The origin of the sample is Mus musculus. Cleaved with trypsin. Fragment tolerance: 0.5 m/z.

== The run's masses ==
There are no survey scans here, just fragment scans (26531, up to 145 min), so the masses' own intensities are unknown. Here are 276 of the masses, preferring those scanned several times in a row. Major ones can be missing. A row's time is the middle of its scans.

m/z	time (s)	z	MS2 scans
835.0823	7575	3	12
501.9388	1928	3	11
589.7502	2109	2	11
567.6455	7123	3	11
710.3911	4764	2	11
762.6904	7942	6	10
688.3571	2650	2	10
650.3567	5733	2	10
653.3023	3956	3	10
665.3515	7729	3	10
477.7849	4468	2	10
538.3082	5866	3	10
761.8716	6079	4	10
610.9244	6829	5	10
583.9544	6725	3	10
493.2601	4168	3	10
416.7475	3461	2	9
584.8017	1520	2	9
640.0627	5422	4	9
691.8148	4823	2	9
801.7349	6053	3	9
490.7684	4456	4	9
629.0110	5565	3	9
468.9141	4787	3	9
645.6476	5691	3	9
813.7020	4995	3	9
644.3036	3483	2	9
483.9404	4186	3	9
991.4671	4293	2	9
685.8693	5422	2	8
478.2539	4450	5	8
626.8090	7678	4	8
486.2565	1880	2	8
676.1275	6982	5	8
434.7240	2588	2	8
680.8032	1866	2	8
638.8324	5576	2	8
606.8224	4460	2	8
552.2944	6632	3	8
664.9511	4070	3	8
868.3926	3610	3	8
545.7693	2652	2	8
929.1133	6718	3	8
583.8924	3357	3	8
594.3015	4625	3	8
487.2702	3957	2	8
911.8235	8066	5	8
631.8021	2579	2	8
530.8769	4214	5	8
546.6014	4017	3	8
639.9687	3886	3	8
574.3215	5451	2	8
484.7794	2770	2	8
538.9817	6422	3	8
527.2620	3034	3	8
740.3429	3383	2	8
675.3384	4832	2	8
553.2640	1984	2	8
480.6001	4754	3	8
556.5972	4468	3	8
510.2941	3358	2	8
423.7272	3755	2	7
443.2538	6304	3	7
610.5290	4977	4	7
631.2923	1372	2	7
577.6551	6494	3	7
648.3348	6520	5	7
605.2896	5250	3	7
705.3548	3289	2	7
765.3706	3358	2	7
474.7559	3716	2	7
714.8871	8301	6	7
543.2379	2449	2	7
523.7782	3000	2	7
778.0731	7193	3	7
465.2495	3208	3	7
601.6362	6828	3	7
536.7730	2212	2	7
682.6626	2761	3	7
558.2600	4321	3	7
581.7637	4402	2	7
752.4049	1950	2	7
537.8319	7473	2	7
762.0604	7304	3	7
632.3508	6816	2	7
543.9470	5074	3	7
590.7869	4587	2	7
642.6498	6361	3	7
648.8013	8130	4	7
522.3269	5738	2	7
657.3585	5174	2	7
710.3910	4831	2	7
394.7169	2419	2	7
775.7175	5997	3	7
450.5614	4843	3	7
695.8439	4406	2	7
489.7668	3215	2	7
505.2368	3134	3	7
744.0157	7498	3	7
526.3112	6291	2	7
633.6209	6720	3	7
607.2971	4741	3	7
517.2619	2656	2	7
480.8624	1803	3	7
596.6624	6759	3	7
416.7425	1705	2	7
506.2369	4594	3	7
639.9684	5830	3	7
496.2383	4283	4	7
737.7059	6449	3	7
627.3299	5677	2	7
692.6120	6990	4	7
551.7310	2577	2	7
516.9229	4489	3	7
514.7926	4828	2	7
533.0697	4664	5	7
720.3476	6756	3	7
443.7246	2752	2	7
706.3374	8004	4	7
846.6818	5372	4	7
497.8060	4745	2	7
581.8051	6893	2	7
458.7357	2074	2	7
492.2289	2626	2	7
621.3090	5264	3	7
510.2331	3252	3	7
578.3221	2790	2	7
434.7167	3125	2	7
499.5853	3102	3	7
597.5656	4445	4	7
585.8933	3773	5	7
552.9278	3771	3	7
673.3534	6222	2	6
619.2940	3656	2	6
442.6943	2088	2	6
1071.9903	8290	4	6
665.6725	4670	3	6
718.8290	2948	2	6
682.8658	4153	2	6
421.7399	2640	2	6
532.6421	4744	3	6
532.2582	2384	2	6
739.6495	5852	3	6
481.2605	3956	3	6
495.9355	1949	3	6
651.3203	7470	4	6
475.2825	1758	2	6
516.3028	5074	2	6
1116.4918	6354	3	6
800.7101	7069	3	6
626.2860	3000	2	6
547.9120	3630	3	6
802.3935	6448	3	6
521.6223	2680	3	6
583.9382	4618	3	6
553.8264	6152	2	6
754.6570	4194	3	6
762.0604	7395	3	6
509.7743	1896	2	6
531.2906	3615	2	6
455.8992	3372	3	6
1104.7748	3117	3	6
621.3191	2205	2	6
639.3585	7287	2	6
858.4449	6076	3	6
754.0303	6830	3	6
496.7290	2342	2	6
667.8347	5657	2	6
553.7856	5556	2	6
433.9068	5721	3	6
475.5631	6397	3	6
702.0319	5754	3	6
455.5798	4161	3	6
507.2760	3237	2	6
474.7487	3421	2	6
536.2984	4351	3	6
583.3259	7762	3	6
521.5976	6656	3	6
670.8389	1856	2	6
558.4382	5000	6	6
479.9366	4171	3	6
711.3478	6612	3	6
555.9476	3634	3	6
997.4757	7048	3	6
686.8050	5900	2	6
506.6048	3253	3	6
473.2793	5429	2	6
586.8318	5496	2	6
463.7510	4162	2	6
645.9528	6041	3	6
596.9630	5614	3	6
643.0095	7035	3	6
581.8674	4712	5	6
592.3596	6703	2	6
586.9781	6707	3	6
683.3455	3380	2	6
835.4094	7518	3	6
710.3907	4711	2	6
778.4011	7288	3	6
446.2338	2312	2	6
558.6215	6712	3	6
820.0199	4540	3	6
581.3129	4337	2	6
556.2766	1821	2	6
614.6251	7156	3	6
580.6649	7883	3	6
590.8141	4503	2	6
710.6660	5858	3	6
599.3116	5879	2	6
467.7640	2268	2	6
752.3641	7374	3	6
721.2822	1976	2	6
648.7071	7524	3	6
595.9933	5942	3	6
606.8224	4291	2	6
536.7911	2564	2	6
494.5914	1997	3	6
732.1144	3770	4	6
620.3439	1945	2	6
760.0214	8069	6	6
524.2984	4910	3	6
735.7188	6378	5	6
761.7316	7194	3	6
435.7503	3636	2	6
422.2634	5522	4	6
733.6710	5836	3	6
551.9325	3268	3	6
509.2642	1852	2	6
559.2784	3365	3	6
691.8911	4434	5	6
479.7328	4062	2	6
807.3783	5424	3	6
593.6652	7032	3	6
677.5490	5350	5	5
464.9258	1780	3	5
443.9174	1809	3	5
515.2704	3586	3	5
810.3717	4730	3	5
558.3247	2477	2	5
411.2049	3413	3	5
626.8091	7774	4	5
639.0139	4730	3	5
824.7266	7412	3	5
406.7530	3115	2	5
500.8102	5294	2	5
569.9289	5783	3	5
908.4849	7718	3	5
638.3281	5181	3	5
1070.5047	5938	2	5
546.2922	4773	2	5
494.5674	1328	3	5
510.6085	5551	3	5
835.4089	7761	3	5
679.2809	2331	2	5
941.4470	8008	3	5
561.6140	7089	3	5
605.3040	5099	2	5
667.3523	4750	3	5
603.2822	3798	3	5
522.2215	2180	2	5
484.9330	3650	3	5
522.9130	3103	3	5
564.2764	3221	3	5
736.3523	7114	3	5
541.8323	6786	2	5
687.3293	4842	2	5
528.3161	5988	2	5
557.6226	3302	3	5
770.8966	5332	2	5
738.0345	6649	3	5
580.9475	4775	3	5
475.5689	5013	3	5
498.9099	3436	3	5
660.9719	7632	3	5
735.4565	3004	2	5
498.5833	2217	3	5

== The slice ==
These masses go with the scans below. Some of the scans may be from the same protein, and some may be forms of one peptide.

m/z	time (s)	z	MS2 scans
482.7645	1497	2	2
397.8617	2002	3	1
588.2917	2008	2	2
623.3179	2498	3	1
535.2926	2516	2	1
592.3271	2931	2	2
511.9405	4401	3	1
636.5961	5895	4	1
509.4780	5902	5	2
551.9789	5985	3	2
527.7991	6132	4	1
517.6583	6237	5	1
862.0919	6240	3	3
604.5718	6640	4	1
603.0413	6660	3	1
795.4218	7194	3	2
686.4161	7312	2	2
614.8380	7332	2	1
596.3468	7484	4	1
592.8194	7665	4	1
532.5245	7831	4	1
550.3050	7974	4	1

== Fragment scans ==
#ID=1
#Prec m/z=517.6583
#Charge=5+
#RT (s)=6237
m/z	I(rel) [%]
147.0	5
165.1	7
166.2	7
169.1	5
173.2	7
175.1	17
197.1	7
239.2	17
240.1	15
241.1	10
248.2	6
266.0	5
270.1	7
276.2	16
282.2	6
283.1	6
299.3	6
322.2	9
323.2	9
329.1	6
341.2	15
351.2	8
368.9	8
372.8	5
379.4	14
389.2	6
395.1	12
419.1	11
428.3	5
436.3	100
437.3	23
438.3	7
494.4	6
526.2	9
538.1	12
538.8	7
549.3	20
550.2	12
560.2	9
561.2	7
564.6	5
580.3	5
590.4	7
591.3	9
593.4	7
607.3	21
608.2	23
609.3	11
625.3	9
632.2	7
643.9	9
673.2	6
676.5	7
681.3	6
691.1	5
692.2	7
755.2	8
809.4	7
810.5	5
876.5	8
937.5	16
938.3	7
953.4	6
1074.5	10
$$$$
Explained peaks: 175.1: y1 | 239.2: b2-H2O | 322.2: y2 | 341.2: y6^2+ | 379.4: y3 | 419.1: y4-NH3 | 436.3: y4 | 437.3: y4 M+1 | 526.2: b5 | 549.3: y5 | 607.3: b6-H2O | 608.2: b6-NH3 | 609.3: b6-NH3 M+1 | 625.3: b6 | 643.9: y11^2+ | 809.4: y7 | 937.5: y8 | 938.3: y8 M+1 | 1074.5: y9
Assignment: QKPDGVFQEDGPVIHQEMIGGFR, probability 99%
Source protein: Complement C3 (C3, P01027)

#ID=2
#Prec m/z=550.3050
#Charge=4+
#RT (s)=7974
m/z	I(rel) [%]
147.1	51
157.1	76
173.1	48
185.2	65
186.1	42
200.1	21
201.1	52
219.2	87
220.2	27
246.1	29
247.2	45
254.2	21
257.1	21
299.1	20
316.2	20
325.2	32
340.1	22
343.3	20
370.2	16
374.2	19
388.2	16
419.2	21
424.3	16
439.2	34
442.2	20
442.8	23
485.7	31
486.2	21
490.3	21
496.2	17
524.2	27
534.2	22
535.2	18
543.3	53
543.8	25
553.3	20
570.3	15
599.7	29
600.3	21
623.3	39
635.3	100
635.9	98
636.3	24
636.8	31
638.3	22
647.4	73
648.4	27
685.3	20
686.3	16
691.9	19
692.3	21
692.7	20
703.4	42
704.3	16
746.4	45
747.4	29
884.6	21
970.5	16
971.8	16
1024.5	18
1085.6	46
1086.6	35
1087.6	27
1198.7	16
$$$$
Explained peaks: 147.1: y1 | 219.2: a2 | 246.1: y2 | 247.2: b2 | 299.1: y3-H2O | 316.2: b3-H2O | 374.2: y4 | 419.2: a4 | 442.2: y8^2+ | 490.3: a5 | 534.2: y5 | 543.3: y10^2+ | 599.7: y11^2+ | 635.3: y12^2+ | 647.4: y6 | 648.4: y6 M+1 | 685.3: b7-H2O | 692.3: y13^2+ | 703.4: b7 | 704.3: b7 M+1 | 746.4: y7 | 970.5: y9 | 1085.6: y10 | 1086.6: y10 M+1 | 1198.7: y11
Assignment: VFSLAANLIAIDSHVLC(cam)GAVK, probability 99%
Source protein: Complement C3 (C3, P01027)

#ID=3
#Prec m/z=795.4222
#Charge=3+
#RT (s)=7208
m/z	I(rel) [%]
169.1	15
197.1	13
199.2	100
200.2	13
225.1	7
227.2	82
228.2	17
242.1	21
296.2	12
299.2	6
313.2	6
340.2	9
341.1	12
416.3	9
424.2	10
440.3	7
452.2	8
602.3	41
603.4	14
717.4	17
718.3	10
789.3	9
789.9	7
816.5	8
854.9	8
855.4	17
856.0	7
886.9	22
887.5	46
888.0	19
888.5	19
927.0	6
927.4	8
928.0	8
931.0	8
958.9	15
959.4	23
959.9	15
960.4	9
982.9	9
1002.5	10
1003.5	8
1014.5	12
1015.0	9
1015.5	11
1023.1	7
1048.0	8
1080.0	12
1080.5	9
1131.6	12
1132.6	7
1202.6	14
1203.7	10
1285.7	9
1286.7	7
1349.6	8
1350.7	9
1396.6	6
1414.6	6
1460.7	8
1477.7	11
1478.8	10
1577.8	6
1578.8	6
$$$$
Explained peaks: 199.2: a2 | 227.2: b2 | 340.2: b3 | 416.3: y3 | 440.3: a4 | 602.3: y5 | 603.4: y5 M+1 | 717.4: y6 | 718.3: y6 M+1 | 816.5: y7 | 886.9: y16^2+ | 887.5: y8 | 959.4: y18^2+ | 1002.5: y9 | 1014.5: y19-NH3^2+ or y19-H2O^2+ | 1023.1: y19^2+ | 1080.0: y20^2+ | 1131.6: y10 | 1132.6: y10 M+1 | 1202.6: y11 | 1203.7: y11 M+1 | 1349.6: y12 | 1350.7: y12 M+1 | 1460.7: y13-NH3 | 1477.7: y13 | 1478.8: y13 M+1
Assignment: IILQGSPVVQM(ox)AEDAVDGERLK, probability 99%
Source protein: Complement C3 (C3, P01027)

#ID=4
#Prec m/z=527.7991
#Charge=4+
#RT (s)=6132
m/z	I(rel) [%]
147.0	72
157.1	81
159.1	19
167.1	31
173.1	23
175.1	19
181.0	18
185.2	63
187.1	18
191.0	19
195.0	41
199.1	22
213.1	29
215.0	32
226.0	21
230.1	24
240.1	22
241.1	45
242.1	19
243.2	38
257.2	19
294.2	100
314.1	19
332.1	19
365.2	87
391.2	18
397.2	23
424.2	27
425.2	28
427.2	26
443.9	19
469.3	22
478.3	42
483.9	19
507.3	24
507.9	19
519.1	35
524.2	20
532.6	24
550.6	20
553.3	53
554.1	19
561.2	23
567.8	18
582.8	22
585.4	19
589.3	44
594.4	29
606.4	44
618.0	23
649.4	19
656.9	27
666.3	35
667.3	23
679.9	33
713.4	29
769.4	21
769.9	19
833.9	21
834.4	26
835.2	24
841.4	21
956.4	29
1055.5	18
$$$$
Explained peaks: 147.0: y1 | 230.1: a2 | 294.2: y2 | 365.2: y3 | 424.2: b4-H2O | 478.3: y4 | 553.3: b5-H2O | 554.1: b5-H2O M+1 | 589.3: y5-NH3 | 606.4: y5 | 618.0: y16^3+ | 666.3: b6-H2O | 713.4: y12^2+ | 769.4: y13^2+ or a7 | 833.9: y14^2+ | 1055.5: y9
Assignment: QEALELIKKGYTQQLAFK, probability 99%
Source protein: Complement C3 (C3, P01027)

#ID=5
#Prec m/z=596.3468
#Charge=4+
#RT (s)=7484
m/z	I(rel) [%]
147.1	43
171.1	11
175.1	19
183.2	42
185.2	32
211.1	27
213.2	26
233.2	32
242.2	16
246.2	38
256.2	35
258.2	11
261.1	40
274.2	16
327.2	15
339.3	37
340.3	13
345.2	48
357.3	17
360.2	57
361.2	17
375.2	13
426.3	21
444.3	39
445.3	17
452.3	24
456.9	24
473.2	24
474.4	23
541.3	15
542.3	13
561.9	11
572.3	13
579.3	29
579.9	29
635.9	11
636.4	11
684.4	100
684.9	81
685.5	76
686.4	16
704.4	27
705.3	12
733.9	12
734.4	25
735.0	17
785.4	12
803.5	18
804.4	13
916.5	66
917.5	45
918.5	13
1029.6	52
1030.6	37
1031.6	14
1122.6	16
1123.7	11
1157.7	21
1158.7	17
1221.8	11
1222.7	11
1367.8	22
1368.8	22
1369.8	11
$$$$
Explained peaks: 147.1: y1 | 175.1: b2 | 246.2: y2 | 256.2: b3-H2O | 274.2: b3 | 327.2: b4-H2O | 345.2: b4 | 357.3: y3-H2O | 375.2: y3 | 426.3: b5-H2O | 444.3: b5 | 456.9: y12^3+ | 541.3: b6 | 579.3: y10^2+ | 635.9: y11^2+ | 684.4: y12^2+ | 704.4: b7 | 705.3: b7 M+1 | 733.9: y13^2+ or b14^2+ | 785.4: b8-H2O | 803.5: b8 | 916.5: y8 or b9 | 1029.6: y9 | 1030.6: y9 M+1 | 1157.7: y10 | 1158.7: y10 M+1 | 1367.8: y12 | 1368.8: y12 M+1
Assignment: SSVAVPYVIVPLKIGQQEVEVK, probability 99%
Source protein: Complement C3 (C3, P01027)

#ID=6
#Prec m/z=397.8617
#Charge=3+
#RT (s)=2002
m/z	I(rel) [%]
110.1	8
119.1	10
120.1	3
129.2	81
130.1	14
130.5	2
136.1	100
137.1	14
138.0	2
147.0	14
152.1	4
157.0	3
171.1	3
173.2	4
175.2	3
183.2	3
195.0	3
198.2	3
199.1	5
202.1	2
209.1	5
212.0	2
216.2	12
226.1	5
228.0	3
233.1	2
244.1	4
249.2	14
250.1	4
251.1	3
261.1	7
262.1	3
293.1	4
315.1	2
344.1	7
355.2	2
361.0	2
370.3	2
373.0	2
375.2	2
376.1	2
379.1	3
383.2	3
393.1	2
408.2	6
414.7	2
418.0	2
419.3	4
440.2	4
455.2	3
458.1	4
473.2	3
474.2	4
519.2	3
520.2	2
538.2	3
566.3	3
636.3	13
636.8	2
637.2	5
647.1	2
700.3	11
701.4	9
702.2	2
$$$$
Explained peaks: 129.2: y1-H2O | 136.1: Y immonium | 147.0: y1 | 249.2: a2 | 261.1: y2 | 408.2: y3 | 700.3: y5
Assignment: YISKYEM(ox)NK, probability 98%
Source protein: Complement C3 (C3, P01027)

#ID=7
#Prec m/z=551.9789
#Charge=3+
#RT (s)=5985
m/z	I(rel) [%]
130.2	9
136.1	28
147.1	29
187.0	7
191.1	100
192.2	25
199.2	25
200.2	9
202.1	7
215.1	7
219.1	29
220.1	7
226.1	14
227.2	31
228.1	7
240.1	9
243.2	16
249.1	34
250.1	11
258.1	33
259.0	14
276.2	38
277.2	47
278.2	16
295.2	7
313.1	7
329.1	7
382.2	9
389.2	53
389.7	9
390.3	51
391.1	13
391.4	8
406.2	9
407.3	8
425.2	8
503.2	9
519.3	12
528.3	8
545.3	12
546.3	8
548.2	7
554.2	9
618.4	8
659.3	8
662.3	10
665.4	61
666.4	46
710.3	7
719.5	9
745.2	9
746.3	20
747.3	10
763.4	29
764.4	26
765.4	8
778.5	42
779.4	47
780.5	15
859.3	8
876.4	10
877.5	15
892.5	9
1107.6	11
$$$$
Explained peaks: 136.1: Y immonium | 147.1: y1 | 191.1: a2 | 219.1: b2 | 258.1: y2-H2O | 276.2: y2 | 382.2: b7^2+ | 389.2: y3 | 389.7: y6^2+ | 548.2: b5 | 554.2: y9^2+ | 662.3: b6 | 665.4: y5 | 763.4: b7 | 778.5: y6 | 876.4: b8
Assignment: AFSNKNTLIIYLEK, probability 99%
Source protein: Complement C3 (C3, P01027)

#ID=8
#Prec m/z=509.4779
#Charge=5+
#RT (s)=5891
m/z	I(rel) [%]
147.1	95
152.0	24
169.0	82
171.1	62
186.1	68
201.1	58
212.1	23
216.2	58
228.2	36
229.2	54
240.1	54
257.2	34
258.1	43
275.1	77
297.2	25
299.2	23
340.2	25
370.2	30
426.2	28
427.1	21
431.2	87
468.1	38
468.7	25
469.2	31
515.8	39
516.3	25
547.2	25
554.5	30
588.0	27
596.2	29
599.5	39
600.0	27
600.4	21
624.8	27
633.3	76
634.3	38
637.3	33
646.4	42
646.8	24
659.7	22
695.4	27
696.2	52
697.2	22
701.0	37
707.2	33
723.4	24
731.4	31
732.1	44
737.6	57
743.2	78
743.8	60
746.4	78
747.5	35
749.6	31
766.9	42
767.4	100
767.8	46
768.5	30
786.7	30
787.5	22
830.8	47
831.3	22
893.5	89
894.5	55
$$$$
Explained peaks: 147.1: y1 | 171.1: b2 | 257.2: y2-H2O | 275.1: y2 | 299.2: b3 | 431.2: y4 | 554.5: y15^3+ | 600.0: b16^3+ | 633.3: y6 | 634.3: y6 M+1 | 646.4: y11^2+ | 696.2: y12^2+ | 731.4: y13^2+ | 746.4: y7 | 747.5: y7 M+1 | 767.4: y14^2+ | 830.8: y15^2+ | 893.5: y8 | 894.5: y8 M+1
Assignment: IGQQEVEVKAAVFNHFISDGVKK, probability 99%
Source protein: Complement C3 (C3, P01027)

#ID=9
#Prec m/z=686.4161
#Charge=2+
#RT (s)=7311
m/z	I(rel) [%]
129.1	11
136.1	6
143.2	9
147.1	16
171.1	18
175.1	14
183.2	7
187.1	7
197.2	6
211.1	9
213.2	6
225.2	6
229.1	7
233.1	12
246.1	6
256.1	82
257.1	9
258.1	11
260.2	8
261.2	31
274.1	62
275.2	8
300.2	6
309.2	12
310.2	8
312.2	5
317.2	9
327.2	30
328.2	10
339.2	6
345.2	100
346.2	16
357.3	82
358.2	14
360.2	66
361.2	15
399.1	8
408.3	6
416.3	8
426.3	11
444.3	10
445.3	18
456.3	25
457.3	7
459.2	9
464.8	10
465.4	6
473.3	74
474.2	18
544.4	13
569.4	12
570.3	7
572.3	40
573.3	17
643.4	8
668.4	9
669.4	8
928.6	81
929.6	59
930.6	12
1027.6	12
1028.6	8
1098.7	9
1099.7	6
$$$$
Relative to scan 5, the neutral mass is about 1010.54 Da lighter. The peaks in common include that scan's b2, b3, b4 and b5. Shifted by that mass: scan 5's y12 to 357.3 (y3 here).
Explained peaks: 129.1: y1-H2O | 136.1: Y immonium | 147.1: y1 or a2 | 175.1: b2 | 246.1: a3 | 256.1: b3-H2O | 260.2: y2 | 274.1: b3 | 317.2: a4 | 327.2: b4-H2O | 339.2: y3-H2O | 345.2: b4 | 357.3: y3 | 358.2: y3 M+1 | 426.3: b5-H2O | 444.3: b5 | 456.3: y4 | 457.3: y4 M+1 | 464.8: y8^2+ | 569.4: y5 | 643.4: y12^2+ | 668.4: y6 | 928.6: y8 | 929.6: y8 M+1 | 1027.6: y9 | 1028.6: y9 M+1 | 1098.7: y10 | 1099.7: y10 M+1
Assignment: SSVAVPYVIVPLK, probability 99%
Source protein: Complement C3 (C3, P01027)

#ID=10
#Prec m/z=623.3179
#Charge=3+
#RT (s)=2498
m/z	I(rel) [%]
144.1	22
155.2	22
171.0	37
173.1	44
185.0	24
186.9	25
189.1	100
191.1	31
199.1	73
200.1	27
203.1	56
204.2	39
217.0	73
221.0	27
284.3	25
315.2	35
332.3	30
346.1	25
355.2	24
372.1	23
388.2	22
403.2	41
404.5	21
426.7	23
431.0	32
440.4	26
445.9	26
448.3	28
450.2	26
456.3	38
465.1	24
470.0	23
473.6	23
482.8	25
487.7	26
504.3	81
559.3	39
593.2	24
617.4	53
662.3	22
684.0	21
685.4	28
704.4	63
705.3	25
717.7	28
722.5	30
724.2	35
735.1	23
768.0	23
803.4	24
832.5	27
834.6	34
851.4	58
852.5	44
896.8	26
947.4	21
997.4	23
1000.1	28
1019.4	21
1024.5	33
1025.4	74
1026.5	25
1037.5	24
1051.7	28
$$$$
Explained peaks: 189.1: a2 | 217.0: b2 | 332.3: y3 | 346.1: b3 | 403.2: y4 | 426.7: y8^2+ | 473.6: b8^2+ | 504.3: y5 | 617.4: y6 | 704.4: y7 | 705.3: y7 M+1 | 851.4: y8
Assignment: SEETKQNEAFSLTAKGK, probability 99%
Source protein: Complement C3 (C3, P01027)

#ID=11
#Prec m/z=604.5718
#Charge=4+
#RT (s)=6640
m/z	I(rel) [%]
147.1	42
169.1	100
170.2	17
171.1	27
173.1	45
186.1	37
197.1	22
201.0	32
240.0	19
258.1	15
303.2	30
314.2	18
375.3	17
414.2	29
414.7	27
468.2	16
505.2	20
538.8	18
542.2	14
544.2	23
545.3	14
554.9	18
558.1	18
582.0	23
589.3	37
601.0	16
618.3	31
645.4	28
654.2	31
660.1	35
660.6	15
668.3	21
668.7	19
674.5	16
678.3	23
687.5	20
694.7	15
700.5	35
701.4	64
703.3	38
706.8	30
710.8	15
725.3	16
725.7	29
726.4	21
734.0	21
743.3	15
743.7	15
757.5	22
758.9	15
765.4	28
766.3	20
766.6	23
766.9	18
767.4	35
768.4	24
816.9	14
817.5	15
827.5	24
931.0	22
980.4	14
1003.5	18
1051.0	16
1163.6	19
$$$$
Compared with scan 8, the neutral mass is about 128.10 Da lighter. Shared peaks include scan 8's b2 and y1. Moved by the same mass, divided by the ion's charge: scan 8's y4 to 303.2 (y3 here), y6 to 505.2 (y5 here), y7 to 618.3 (y6 here), y8 to 765.4 (y7 here), y14^2+ to 703.3 (y13^2+ here).
Explained peaks: 147.1: y1 | 171.1: b2 | 303.2: y3 | 505.2: y5 | 618.3: y6 | 700.5: b13^2+ | 703.3: y13^2+ | 757.5: b14^2+ | 765.4: y7 | 766.9: y14^2+ | 816.9: y15^2+ or b15-H2O^2+ | 931.0: y17^2+ | 1163.6: y10
Assignment: IGQQEVEVKAAVFNHFISDGVK, probability 99%
Source protein: Complement C3 (C3, P01027)

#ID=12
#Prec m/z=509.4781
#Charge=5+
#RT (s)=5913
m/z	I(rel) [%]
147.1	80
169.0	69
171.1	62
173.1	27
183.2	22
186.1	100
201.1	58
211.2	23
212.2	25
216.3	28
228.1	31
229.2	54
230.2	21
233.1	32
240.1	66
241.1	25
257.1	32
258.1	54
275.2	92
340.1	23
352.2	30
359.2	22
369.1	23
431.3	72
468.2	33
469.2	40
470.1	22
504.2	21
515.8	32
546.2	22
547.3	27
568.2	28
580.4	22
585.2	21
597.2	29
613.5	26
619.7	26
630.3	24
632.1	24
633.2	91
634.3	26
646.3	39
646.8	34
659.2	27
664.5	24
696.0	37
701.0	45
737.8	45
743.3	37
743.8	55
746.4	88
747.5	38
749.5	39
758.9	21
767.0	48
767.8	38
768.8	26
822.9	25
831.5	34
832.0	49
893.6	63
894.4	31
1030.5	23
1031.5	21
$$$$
Same precursor as scan 8 and at about the same time. Recurring here: scan 8's y2, y4, y6, y7, y8, y11^2+, y12^2+ and y14^2+.
Explained peaks: 147.1: y1 | 171.1: b2 | 216.3: y4^2+ | 275.2: y2 | 431.3: y4 | 546.2: y5 | 630.3: y17^3+ | 633.2: y6 | 634.3: y6 M+1 | 646.3: y11^2+ | 696.0: y12^2+ | 746.4: y7 | 747.5: y7 M+1 | 767.0: y14^2+ | 893.6: y8 | 894.4: y8 M+1 | 1030.5: y9
Assignment: IGQQEVEVKAAVFNHFISDGVKK, probability 99%
Source protein: Complement C3 (C3, P01027)

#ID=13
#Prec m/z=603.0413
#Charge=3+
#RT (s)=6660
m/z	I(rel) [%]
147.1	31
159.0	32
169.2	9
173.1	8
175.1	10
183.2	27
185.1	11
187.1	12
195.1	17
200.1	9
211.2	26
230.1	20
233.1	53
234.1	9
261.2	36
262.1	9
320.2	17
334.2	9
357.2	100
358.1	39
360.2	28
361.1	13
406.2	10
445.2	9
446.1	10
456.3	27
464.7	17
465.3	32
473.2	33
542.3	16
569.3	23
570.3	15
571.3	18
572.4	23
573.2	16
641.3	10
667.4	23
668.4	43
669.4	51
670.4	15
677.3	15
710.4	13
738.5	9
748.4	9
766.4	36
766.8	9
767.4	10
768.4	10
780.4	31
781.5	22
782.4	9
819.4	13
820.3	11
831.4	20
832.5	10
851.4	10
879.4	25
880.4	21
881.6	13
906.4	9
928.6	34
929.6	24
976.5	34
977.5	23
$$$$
Compared with scan 9, the neutral mass is about 435.28 Da heavier. Recurring here: scan 9's y3, y4, y5, y6, y8 and y8^2+. Shifted by that mass: scan 9's b4 to 780.4 (b8 here), b5 to 879.4 (b9 here).
Explained peaks: 147.1: y1 | 183.2: a2 | 211.2: b2 | 357.2: y3 | 456.3: y4 | 465.3: y8^2+ | 569.3: y5 | 667.4: b13-H2O^2+ | 668.4: y6 | 780.4: b8 | 831.4: y7 or b16^2+ | 879.4: b9 | 928.6: y8 | 929.6: y8 M+1 | 976.5: b10 | 977.5: b10 M+1
Assignment: IPPKSSVAVPYVIVPLK, probability 99%
Source protein: Complement C3 (C3, P01027)

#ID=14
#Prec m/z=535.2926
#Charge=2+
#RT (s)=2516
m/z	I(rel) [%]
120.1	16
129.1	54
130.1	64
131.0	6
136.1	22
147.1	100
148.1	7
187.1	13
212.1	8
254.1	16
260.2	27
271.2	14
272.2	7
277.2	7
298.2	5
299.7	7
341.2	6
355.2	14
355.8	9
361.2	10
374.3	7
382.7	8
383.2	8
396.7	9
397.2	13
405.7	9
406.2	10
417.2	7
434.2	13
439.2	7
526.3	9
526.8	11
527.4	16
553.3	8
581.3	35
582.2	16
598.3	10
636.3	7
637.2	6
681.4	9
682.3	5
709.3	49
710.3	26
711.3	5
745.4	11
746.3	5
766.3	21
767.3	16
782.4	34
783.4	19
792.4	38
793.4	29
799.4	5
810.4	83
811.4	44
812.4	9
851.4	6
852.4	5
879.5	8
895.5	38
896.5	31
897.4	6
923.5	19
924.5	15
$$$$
Explained peaks: 120.1: F immonium | 129.1: y1-H2O | 130.1: y1-NH3 | 136.1: Y immonium | 147.1: y1 | 254.1: b2-NH3 | 260.2: y2 | 271.2: b2 | 355.2: b5^2+ | 361.2: y3 | 405.7: b6^2+ | 406.2: a3 | 417.2: b3-NH3 | 434.2: b3 | 526.3: precursor-H2O^2+ | 553.3: a4 | 581.3: b4 | 582.2: b4 M+1 | 636.3: y5 | 681.4: a5 | 709.3: b5 | 710.3: b5 M+1 | 782.4: y6-NH3 or a6 | 792.4: b6-H2O | 799.4: y6 | 810.4: b6 | 811.4: b6 M+1 | 923.5: b7
Assignment: NRYFQTIK, probability 99%
Source protein: Complement C3 (C3, P01027)

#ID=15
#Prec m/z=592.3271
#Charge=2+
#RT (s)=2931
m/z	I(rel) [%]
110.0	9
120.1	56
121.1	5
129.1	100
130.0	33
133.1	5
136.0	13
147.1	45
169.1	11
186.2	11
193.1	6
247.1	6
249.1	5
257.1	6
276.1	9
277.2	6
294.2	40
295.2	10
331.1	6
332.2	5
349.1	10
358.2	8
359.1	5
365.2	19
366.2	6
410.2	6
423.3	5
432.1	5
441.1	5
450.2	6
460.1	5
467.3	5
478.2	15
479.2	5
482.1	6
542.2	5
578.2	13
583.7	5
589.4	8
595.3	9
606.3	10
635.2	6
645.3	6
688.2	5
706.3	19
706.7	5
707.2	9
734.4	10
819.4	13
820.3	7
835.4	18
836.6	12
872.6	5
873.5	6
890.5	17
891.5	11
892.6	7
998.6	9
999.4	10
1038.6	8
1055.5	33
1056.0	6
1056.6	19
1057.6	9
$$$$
Against scan 4, this peptide measures about 924.53 Da lighter. Shared peaks include that scan's y1, y2, y3, y4, y5 and y9.
Explained peaks: 120.1: F immonium | 129.1: y1-H2O | 136.0: Y immonium | 147.1: y1 | 169.1: b2-NH3 | 186.2: b2 | 276.1: y2-H2O | 294.2: y2 | 331.1: b3-H2O | 349.1: b3 | 365.2: y3 | 366.2: y3 M+1 | 432.1: b4-H2O | 450.2: b4 | 478.2: y4 | 479.2: y4 M+1 | 578.2: b5 | 589.4: y5-NH3 | 606.3: y5 | 688.2: b6-H2O | 706.3: b6 | 734.4: y6 | 819.4: b7 | 820.3: b7 M+1 | 835.4: y7 | 836.6: y7 M+1 | 873.5: b8-NH3 | 890.5: b8 | 891.5: b8 M+1 | 998.6: y8 | 1038.6: y9-NH3 | 1055.5: y9
Assignment: KGYTQQLAFK, probability 99%
Source protein: Complement C3 (C3, P01027)

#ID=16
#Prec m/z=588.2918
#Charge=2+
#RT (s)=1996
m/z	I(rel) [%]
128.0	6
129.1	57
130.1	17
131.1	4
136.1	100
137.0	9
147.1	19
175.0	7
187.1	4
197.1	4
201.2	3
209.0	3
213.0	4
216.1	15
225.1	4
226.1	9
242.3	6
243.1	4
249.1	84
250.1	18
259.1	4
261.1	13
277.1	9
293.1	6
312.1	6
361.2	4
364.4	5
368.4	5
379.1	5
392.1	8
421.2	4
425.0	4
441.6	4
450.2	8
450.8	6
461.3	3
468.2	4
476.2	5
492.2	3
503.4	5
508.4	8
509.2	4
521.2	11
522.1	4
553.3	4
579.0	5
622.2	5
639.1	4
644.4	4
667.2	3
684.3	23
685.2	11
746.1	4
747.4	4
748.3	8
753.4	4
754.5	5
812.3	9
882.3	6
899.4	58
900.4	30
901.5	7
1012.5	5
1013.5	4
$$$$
Compared with scan 6, the neutral mass is about 15.99 Da lighter. Shared peaks include scan 6's y1 and y2. Shifted by that mass: that scan's y3 to 392.1, y5 to 684.3.
Explained peaks: 129.1: y1-H2O | 147.1: y1 | 249.1: a2 | 259.1: b2-H2O | 261.1: y2 | 277.1: b2 | 392.1: y3 | 450.2: y7^2+ | 492.2: b4 | 521.2: y4 | 522.1: y4 M+1 | 667.2: y5-NH3 | 684.3: y5 | 685.2: y5 M+1 | 812.3: y6 | 899.4: y7 | 900.4: y7 M+1
Assignment: YISKYEMNK, probability 99%
Source protein: Complement C3 (C3, P01027)

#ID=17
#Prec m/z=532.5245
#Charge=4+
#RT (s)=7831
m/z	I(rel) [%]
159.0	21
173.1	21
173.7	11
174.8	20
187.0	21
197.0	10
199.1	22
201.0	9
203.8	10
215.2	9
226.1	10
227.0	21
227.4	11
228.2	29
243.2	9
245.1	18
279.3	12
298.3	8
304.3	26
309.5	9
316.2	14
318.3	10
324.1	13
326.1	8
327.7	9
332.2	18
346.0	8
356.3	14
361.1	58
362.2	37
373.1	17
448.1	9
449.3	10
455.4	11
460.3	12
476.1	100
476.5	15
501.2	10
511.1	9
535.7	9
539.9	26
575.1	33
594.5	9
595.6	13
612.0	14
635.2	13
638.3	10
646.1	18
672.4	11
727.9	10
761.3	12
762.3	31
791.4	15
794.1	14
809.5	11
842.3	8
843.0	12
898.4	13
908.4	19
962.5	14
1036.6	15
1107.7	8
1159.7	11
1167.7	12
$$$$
Explained peaks: 174.8: y1 | 199.1: a2 | 227.0: b2 | 361.1: y3 | 476.1: y4 | 575.1: y5 | 646.1: y6 | 761.3: y7 | 791.4: b8-NH3
Assignment: IILQGSPVVQMAEDAVDGER, probability 90%
Source protein: Complement C3 (C3, P01027)

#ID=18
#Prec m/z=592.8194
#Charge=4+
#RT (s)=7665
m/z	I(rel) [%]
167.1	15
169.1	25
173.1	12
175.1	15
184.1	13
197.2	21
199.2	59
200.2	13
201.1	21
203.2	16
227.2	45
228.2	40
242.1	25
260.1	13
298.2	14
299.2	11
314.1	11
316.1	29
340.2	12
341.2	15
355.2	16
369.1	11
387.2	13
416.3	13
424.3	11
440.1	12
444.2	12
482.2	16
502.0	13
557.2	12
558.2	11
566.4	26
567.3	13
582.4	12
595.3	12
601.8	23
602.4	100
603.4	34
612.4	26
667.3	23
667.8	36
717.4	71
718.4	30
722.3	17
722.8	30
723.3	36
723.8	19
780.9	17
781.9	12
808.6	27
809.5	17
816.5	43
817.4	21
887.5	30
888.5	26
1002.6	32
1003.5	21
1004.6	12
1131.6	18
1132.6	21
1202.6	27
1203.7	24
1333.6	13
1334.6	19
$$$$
Against scan 3, this peptide measures about 16.00 Da lighter. Shared peaks include scan 3's y3, y5, y6, y7, y8, y9, y10 and y11. Shifted by that mass: that scan's y12 to 1333.6.
Explained peaks: 199.2: a2 | 227.2: b2 | 260.1: y2 | 340.2: b3 | 416.3: y3 | 502.0: y9^2+ | 566.4: y10^2+ | 595.3: b6-NH3 | 601.8: y11^2+ | 602.4: y5 | 603.4: y5 M+1 | 612.4: b6 | 667.8: y12^2+ | 717.4: y6 | 718.4: y6 M+1 | 780.9: y14^2+ | 808.6: b8 | 809.5: b8 M+1 | 816.5: y7 | 817.4: y7 M+1 | 887.5: y8 | 1002.6: y9 | 1003.5: y9 M+1 | 1131.6: y10 | 1202.6: y11 | 1203.7: y11 M+1 | 1333.6: y12
Assignment: IILQGSPVVQMAEDAVDGERLK, probability 99%
Source protein: Complement C3 (C3, P01027)

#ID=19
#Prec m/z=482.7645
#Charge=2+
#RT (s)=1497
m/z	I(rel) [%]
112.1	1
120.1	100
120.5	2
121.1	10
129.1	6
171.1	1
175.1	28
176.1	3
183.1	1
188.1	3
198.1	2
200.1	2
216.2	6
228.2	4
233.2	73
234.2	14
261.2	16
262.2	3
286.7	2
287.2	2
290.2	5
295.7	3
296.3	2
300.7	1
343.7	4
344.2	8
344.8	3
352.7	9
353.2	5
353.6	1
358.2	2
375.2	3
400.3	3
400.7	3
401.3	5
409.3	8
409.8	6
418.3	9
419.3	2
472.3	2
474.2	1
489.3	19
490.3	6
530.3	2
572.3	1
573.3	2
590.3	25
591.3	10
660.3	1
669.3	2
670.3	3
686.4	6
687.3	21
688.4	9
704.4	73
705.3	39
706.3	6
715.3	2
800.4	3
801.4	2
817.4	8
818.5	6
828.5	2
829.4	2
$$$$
Explained peaks: 175.1: y1 | 233.2: a2 | 261.2: b2 | 290.2: y2 | 295.7: y5^2+ | 352.7: y6^2+ | 375.2: b3 | 401.3: y3-NH3 | 409.3: y7^2+ | 418.3: y3 | 419.3: y3 M+1 | 489.3: y4 | 490.3: y4 M+1 | 530.3: b5-NH3 | 573.3: y5-NH3 | 590.3: y5 | 591.3: y5 M+1 | 686.4: y6-H2O | 687.3: y6-NH3 | 688.4: y6-NH3 M+1 | 704.4: y6 | 705.3: y6 M+1 | 800.4: y7-NH3 | 801.4: y7-NH3 M+1 | 817.4: y7
Assignment: FLNTAKDR, probability 99%
Source protein: Complement C3 (C3, P01027)

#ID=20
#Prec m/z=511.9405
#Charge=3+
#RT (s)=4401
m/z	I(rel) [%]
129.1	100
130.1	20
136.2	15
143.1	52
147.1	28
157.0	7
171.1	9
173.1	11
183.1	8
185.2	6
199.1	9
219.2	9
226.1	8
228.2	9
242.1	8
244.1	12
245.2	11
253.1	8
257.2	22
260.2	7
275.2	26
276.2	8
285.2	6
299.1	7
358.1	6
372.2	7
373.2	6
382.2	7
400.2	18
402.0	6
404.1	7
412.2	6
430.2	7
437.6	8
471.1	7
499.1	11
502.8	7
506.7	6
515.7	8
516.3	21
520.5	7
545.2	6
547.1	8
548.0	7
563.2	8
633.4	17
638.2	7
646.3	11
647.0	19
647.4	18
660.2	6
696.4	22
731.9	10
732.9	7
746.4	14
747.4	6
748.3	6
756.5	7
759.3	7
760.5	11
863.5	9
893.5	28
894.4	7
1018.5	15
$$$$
Against scan 8, the neutral mass is about 1009.55 Da lighter. The peaks in common include that scan's y1, y2, y6, y7, y8 and y12^2+.
Explained peaks: 129.1: y1-H2O | 143.1: b2 | 147.1: y1 | 242.1: b3 | 257.2: y2-H2O | 275.2: y2 | 515.7: y9^2+ | 633.4: y6 | 647.0: y11^2+ | 696.4: y12^2+ | 731.9: y13^2+ | 746.4: y7 | 747.4: y7 M+1 | 893.5: y8 | 894.4: y8 M+1
Assignment: AAVFN(deam)HFISDGVKK, probability 90%
Source protein: Complement C3 (C3, P01027)

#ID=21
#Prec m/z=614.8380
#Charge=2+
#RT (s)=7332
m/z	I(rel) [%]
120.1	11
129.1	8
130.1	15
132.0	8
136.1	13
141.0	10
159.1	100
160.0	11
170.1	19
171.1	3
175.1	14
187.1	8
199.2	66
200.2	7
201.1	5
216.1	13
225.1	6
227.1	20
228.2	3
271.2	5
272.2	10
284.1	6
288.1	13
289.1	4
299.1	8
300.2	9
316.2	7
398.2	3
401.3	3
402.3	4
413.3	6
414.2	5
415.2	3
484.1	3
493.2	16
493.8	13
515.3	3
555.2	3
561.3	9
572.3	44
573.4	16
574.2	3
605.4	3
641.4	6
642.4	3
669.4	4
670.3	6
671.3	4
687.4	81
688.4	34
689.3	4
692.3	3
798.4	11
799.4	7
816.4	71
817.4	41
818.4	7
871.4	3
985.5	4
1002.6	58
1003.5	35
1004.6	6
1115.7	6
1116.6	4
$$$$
Explained peaks: 159.1: W immonium | 175.1: y1 | 199.2: a2 | 227.1: b2 | 271.2: y2-NH3 | 288.1: y2 | 401.3: y3 | 413.3: b3 | 515.3: y4 | 555.2: y5-NH3 | 572.3: y5 | 573.4: y5 M+1 | 669.4: y6-H2O | 670.3: y6-NH3 | 671.3: y6-NH3 M+1 | 687.4: y6 | 688.4: y6 M+1 | 798.4: y7-H2O | 816.4: y7 | 817.4: y7 M+1 | 985.5: y8-NH3 | 1002.6: y8 | 1003.5: y8 M+1 | 1115.7: y9 | 1116.6: y9 M+1
Assignment: LLWEN(deam)GNLLR, probability 90%
Source protein: Complement C3 (C3, P01027)

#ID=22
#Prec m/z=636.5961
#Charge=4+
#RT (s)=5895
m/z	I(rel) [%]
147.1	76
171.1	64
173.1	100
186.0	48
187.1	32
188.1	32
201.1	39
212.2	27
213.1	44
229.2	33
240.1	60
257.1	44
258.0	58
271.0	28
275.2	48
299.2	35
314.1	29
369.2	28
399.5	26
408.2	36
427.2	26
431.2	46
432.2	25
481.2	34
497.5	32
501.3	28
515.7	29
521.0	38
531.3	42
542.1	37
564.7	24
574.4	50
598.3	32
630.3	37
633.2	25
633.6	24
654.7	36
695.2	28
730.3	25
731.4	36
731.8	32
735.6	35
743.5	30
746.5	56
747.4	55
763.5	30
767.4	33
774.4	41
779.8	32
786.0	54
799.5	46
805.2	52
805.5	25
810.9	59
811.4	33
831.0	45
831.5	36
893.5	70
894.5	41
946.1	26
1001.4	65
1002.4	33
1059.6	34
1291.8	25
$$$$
The same neutral mass as scan 12, in a different charge state and at about the same time. Shared peaks include scan 12's b2, y1, y2, y4, y6, y7 and y8.
Explained peaks: 147.1: y1 | 171.1: b2 | 275.2: y2 | 299.2: b3 | 427.2: b4 | 431.2: y4 | 515.7: y9^2+ | 542.1: b10^2+ | 633.2: y6 | 731.4: y13^2+ | 746.5: y7 | 767.4: y14^2+ or b7-NH3 | 810.9: y22^3+ | 831.0: y15^2+ | 893.5: y8 | 894.5: y8 M+1 | 1291.8: y11
Assignment: IGQQEVEVKAAVFNHFISDGVKK, probability 99%
Source protein: Complement C3 (C3, P01027)

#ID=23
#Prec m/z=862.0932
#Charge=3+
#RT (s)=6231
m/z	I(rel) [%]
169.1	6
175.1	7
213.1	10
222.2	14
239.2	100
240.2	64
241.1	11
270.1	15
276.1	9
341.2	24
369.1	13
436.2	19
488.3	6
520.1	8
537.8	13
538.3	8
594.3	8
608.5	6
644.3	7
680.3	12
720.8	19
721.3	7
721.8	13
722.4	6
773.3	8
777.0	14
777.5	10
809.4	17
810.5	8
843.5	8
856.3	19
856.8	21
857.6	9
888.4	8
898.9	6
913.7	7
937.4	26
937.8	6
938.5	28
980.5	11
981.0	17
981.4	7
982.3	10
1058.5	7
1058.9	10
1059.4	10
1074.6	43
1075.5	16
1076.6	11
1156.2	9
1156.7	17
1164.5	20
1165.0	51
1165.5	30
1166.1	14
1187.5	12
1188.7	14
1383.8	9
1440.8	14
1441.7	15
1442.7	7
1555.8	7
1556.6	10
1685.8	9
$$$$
The same neutral mass as scan 1, at another charge and at about the same time. Shared peaks include that scan's y1, y4, y7, y8, y9 and y11^2+.
Explained peaks: 175.1: y1 | 239.2: b2-H2O | 436.2: y4 | 537.8: y9^2+ | 594.3: y10^2+ | 608.5: b6-NH3 | 644.3: y11^2+ | 680.3: y6 | 720.8: y13^2+ | 777.0: y21^3+ | 809.4: y7 | 810.5: y7 M+1 | 856.3: precursor-H2O^3+ | 888.4: b16^2+ | 937.4: y8 | 981.0: y17^2+ | 1058.9: y19^2+ | 1074.6: y9 | 1075.5: y9 M+1 | 1165.0: y21^2+ | 1187.5: y10 | 1383.8: y12 | 1440.8: y13 | 1441.7: y13 M+1 | 1555.8: y14
Assignment: QKPDGVFQEDGPVIHQEMIGGFR, probability 99%
Source protein: Complement C3 (C3, P01027)

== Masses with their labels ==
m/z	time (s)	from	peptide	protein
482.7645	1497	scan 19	FLNTAKDR	C3
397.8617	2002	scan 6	YISKYEM(ox)NK	C3
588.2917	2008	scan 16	YISKYEMNK	C3
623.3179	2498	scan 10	SEETKQNEAFSLTAKGK	C3
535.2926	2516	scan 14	NRYFQTIK	C3
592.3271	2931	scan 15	KGYTQQLAFK	C3
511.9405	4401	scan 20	AAVFN(deam)HFISDGVKK	C3
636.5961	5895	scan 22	IGQQEVEVKAAVFNHFISDGVKK	C3
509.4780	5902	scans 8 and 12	IGQQEVEVKAAVFNHFISDGVKK	C3
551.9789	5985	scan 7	AFSNKNTLIIYLEK	C3
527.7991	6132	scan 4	QEALELIKKGYTQQLAFK	C3
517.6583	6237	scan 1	QKPDGVFQEDGPVIHQEMIGGFR	C3
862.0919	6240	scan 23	QKPDGVFQEDGPVIHQEMIGGFR	C3
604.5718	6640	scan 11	IGQQEVEVKAAVFNHFISDGVK	C3
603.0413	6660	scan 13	IPPKSSVAVPYVIVPLK	C3
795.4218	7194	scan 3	IILQGSPVVQM(ox)AEDAVDGERLK	C3
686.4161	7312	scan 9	SSVAVPYVIVPLK	C3
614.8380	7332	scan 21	LLWEN(deam)GNLLR	C3
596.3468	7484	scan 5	SSVAVPYVIVPLKIGQQEVEVK	C3
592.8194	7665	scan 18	IILQGSPVVQMAEDAVDGERLK	C3
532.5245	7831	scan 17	IILQGSPVVQMAEDAVDGER	C3
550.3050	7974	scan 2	VFSLAANLIAIDSHVLC(cam)GAVK	C3

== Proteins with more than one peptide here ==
- Scans 1, 2, 3, 4, 5, 6, 7, 8, 9, 10, 11, 12, 13, 14, 15, 16, 17, 18, 19, 20, 21, 22 and 23: 18 peptides of Complement C3 (C3, P01027). These scans cover residues 880-927, 980-1001, 1043-1060, 1085-1105, 1112-1134, 1210-1217, 1311-1337 and 1428-1450 of its 1663 residues.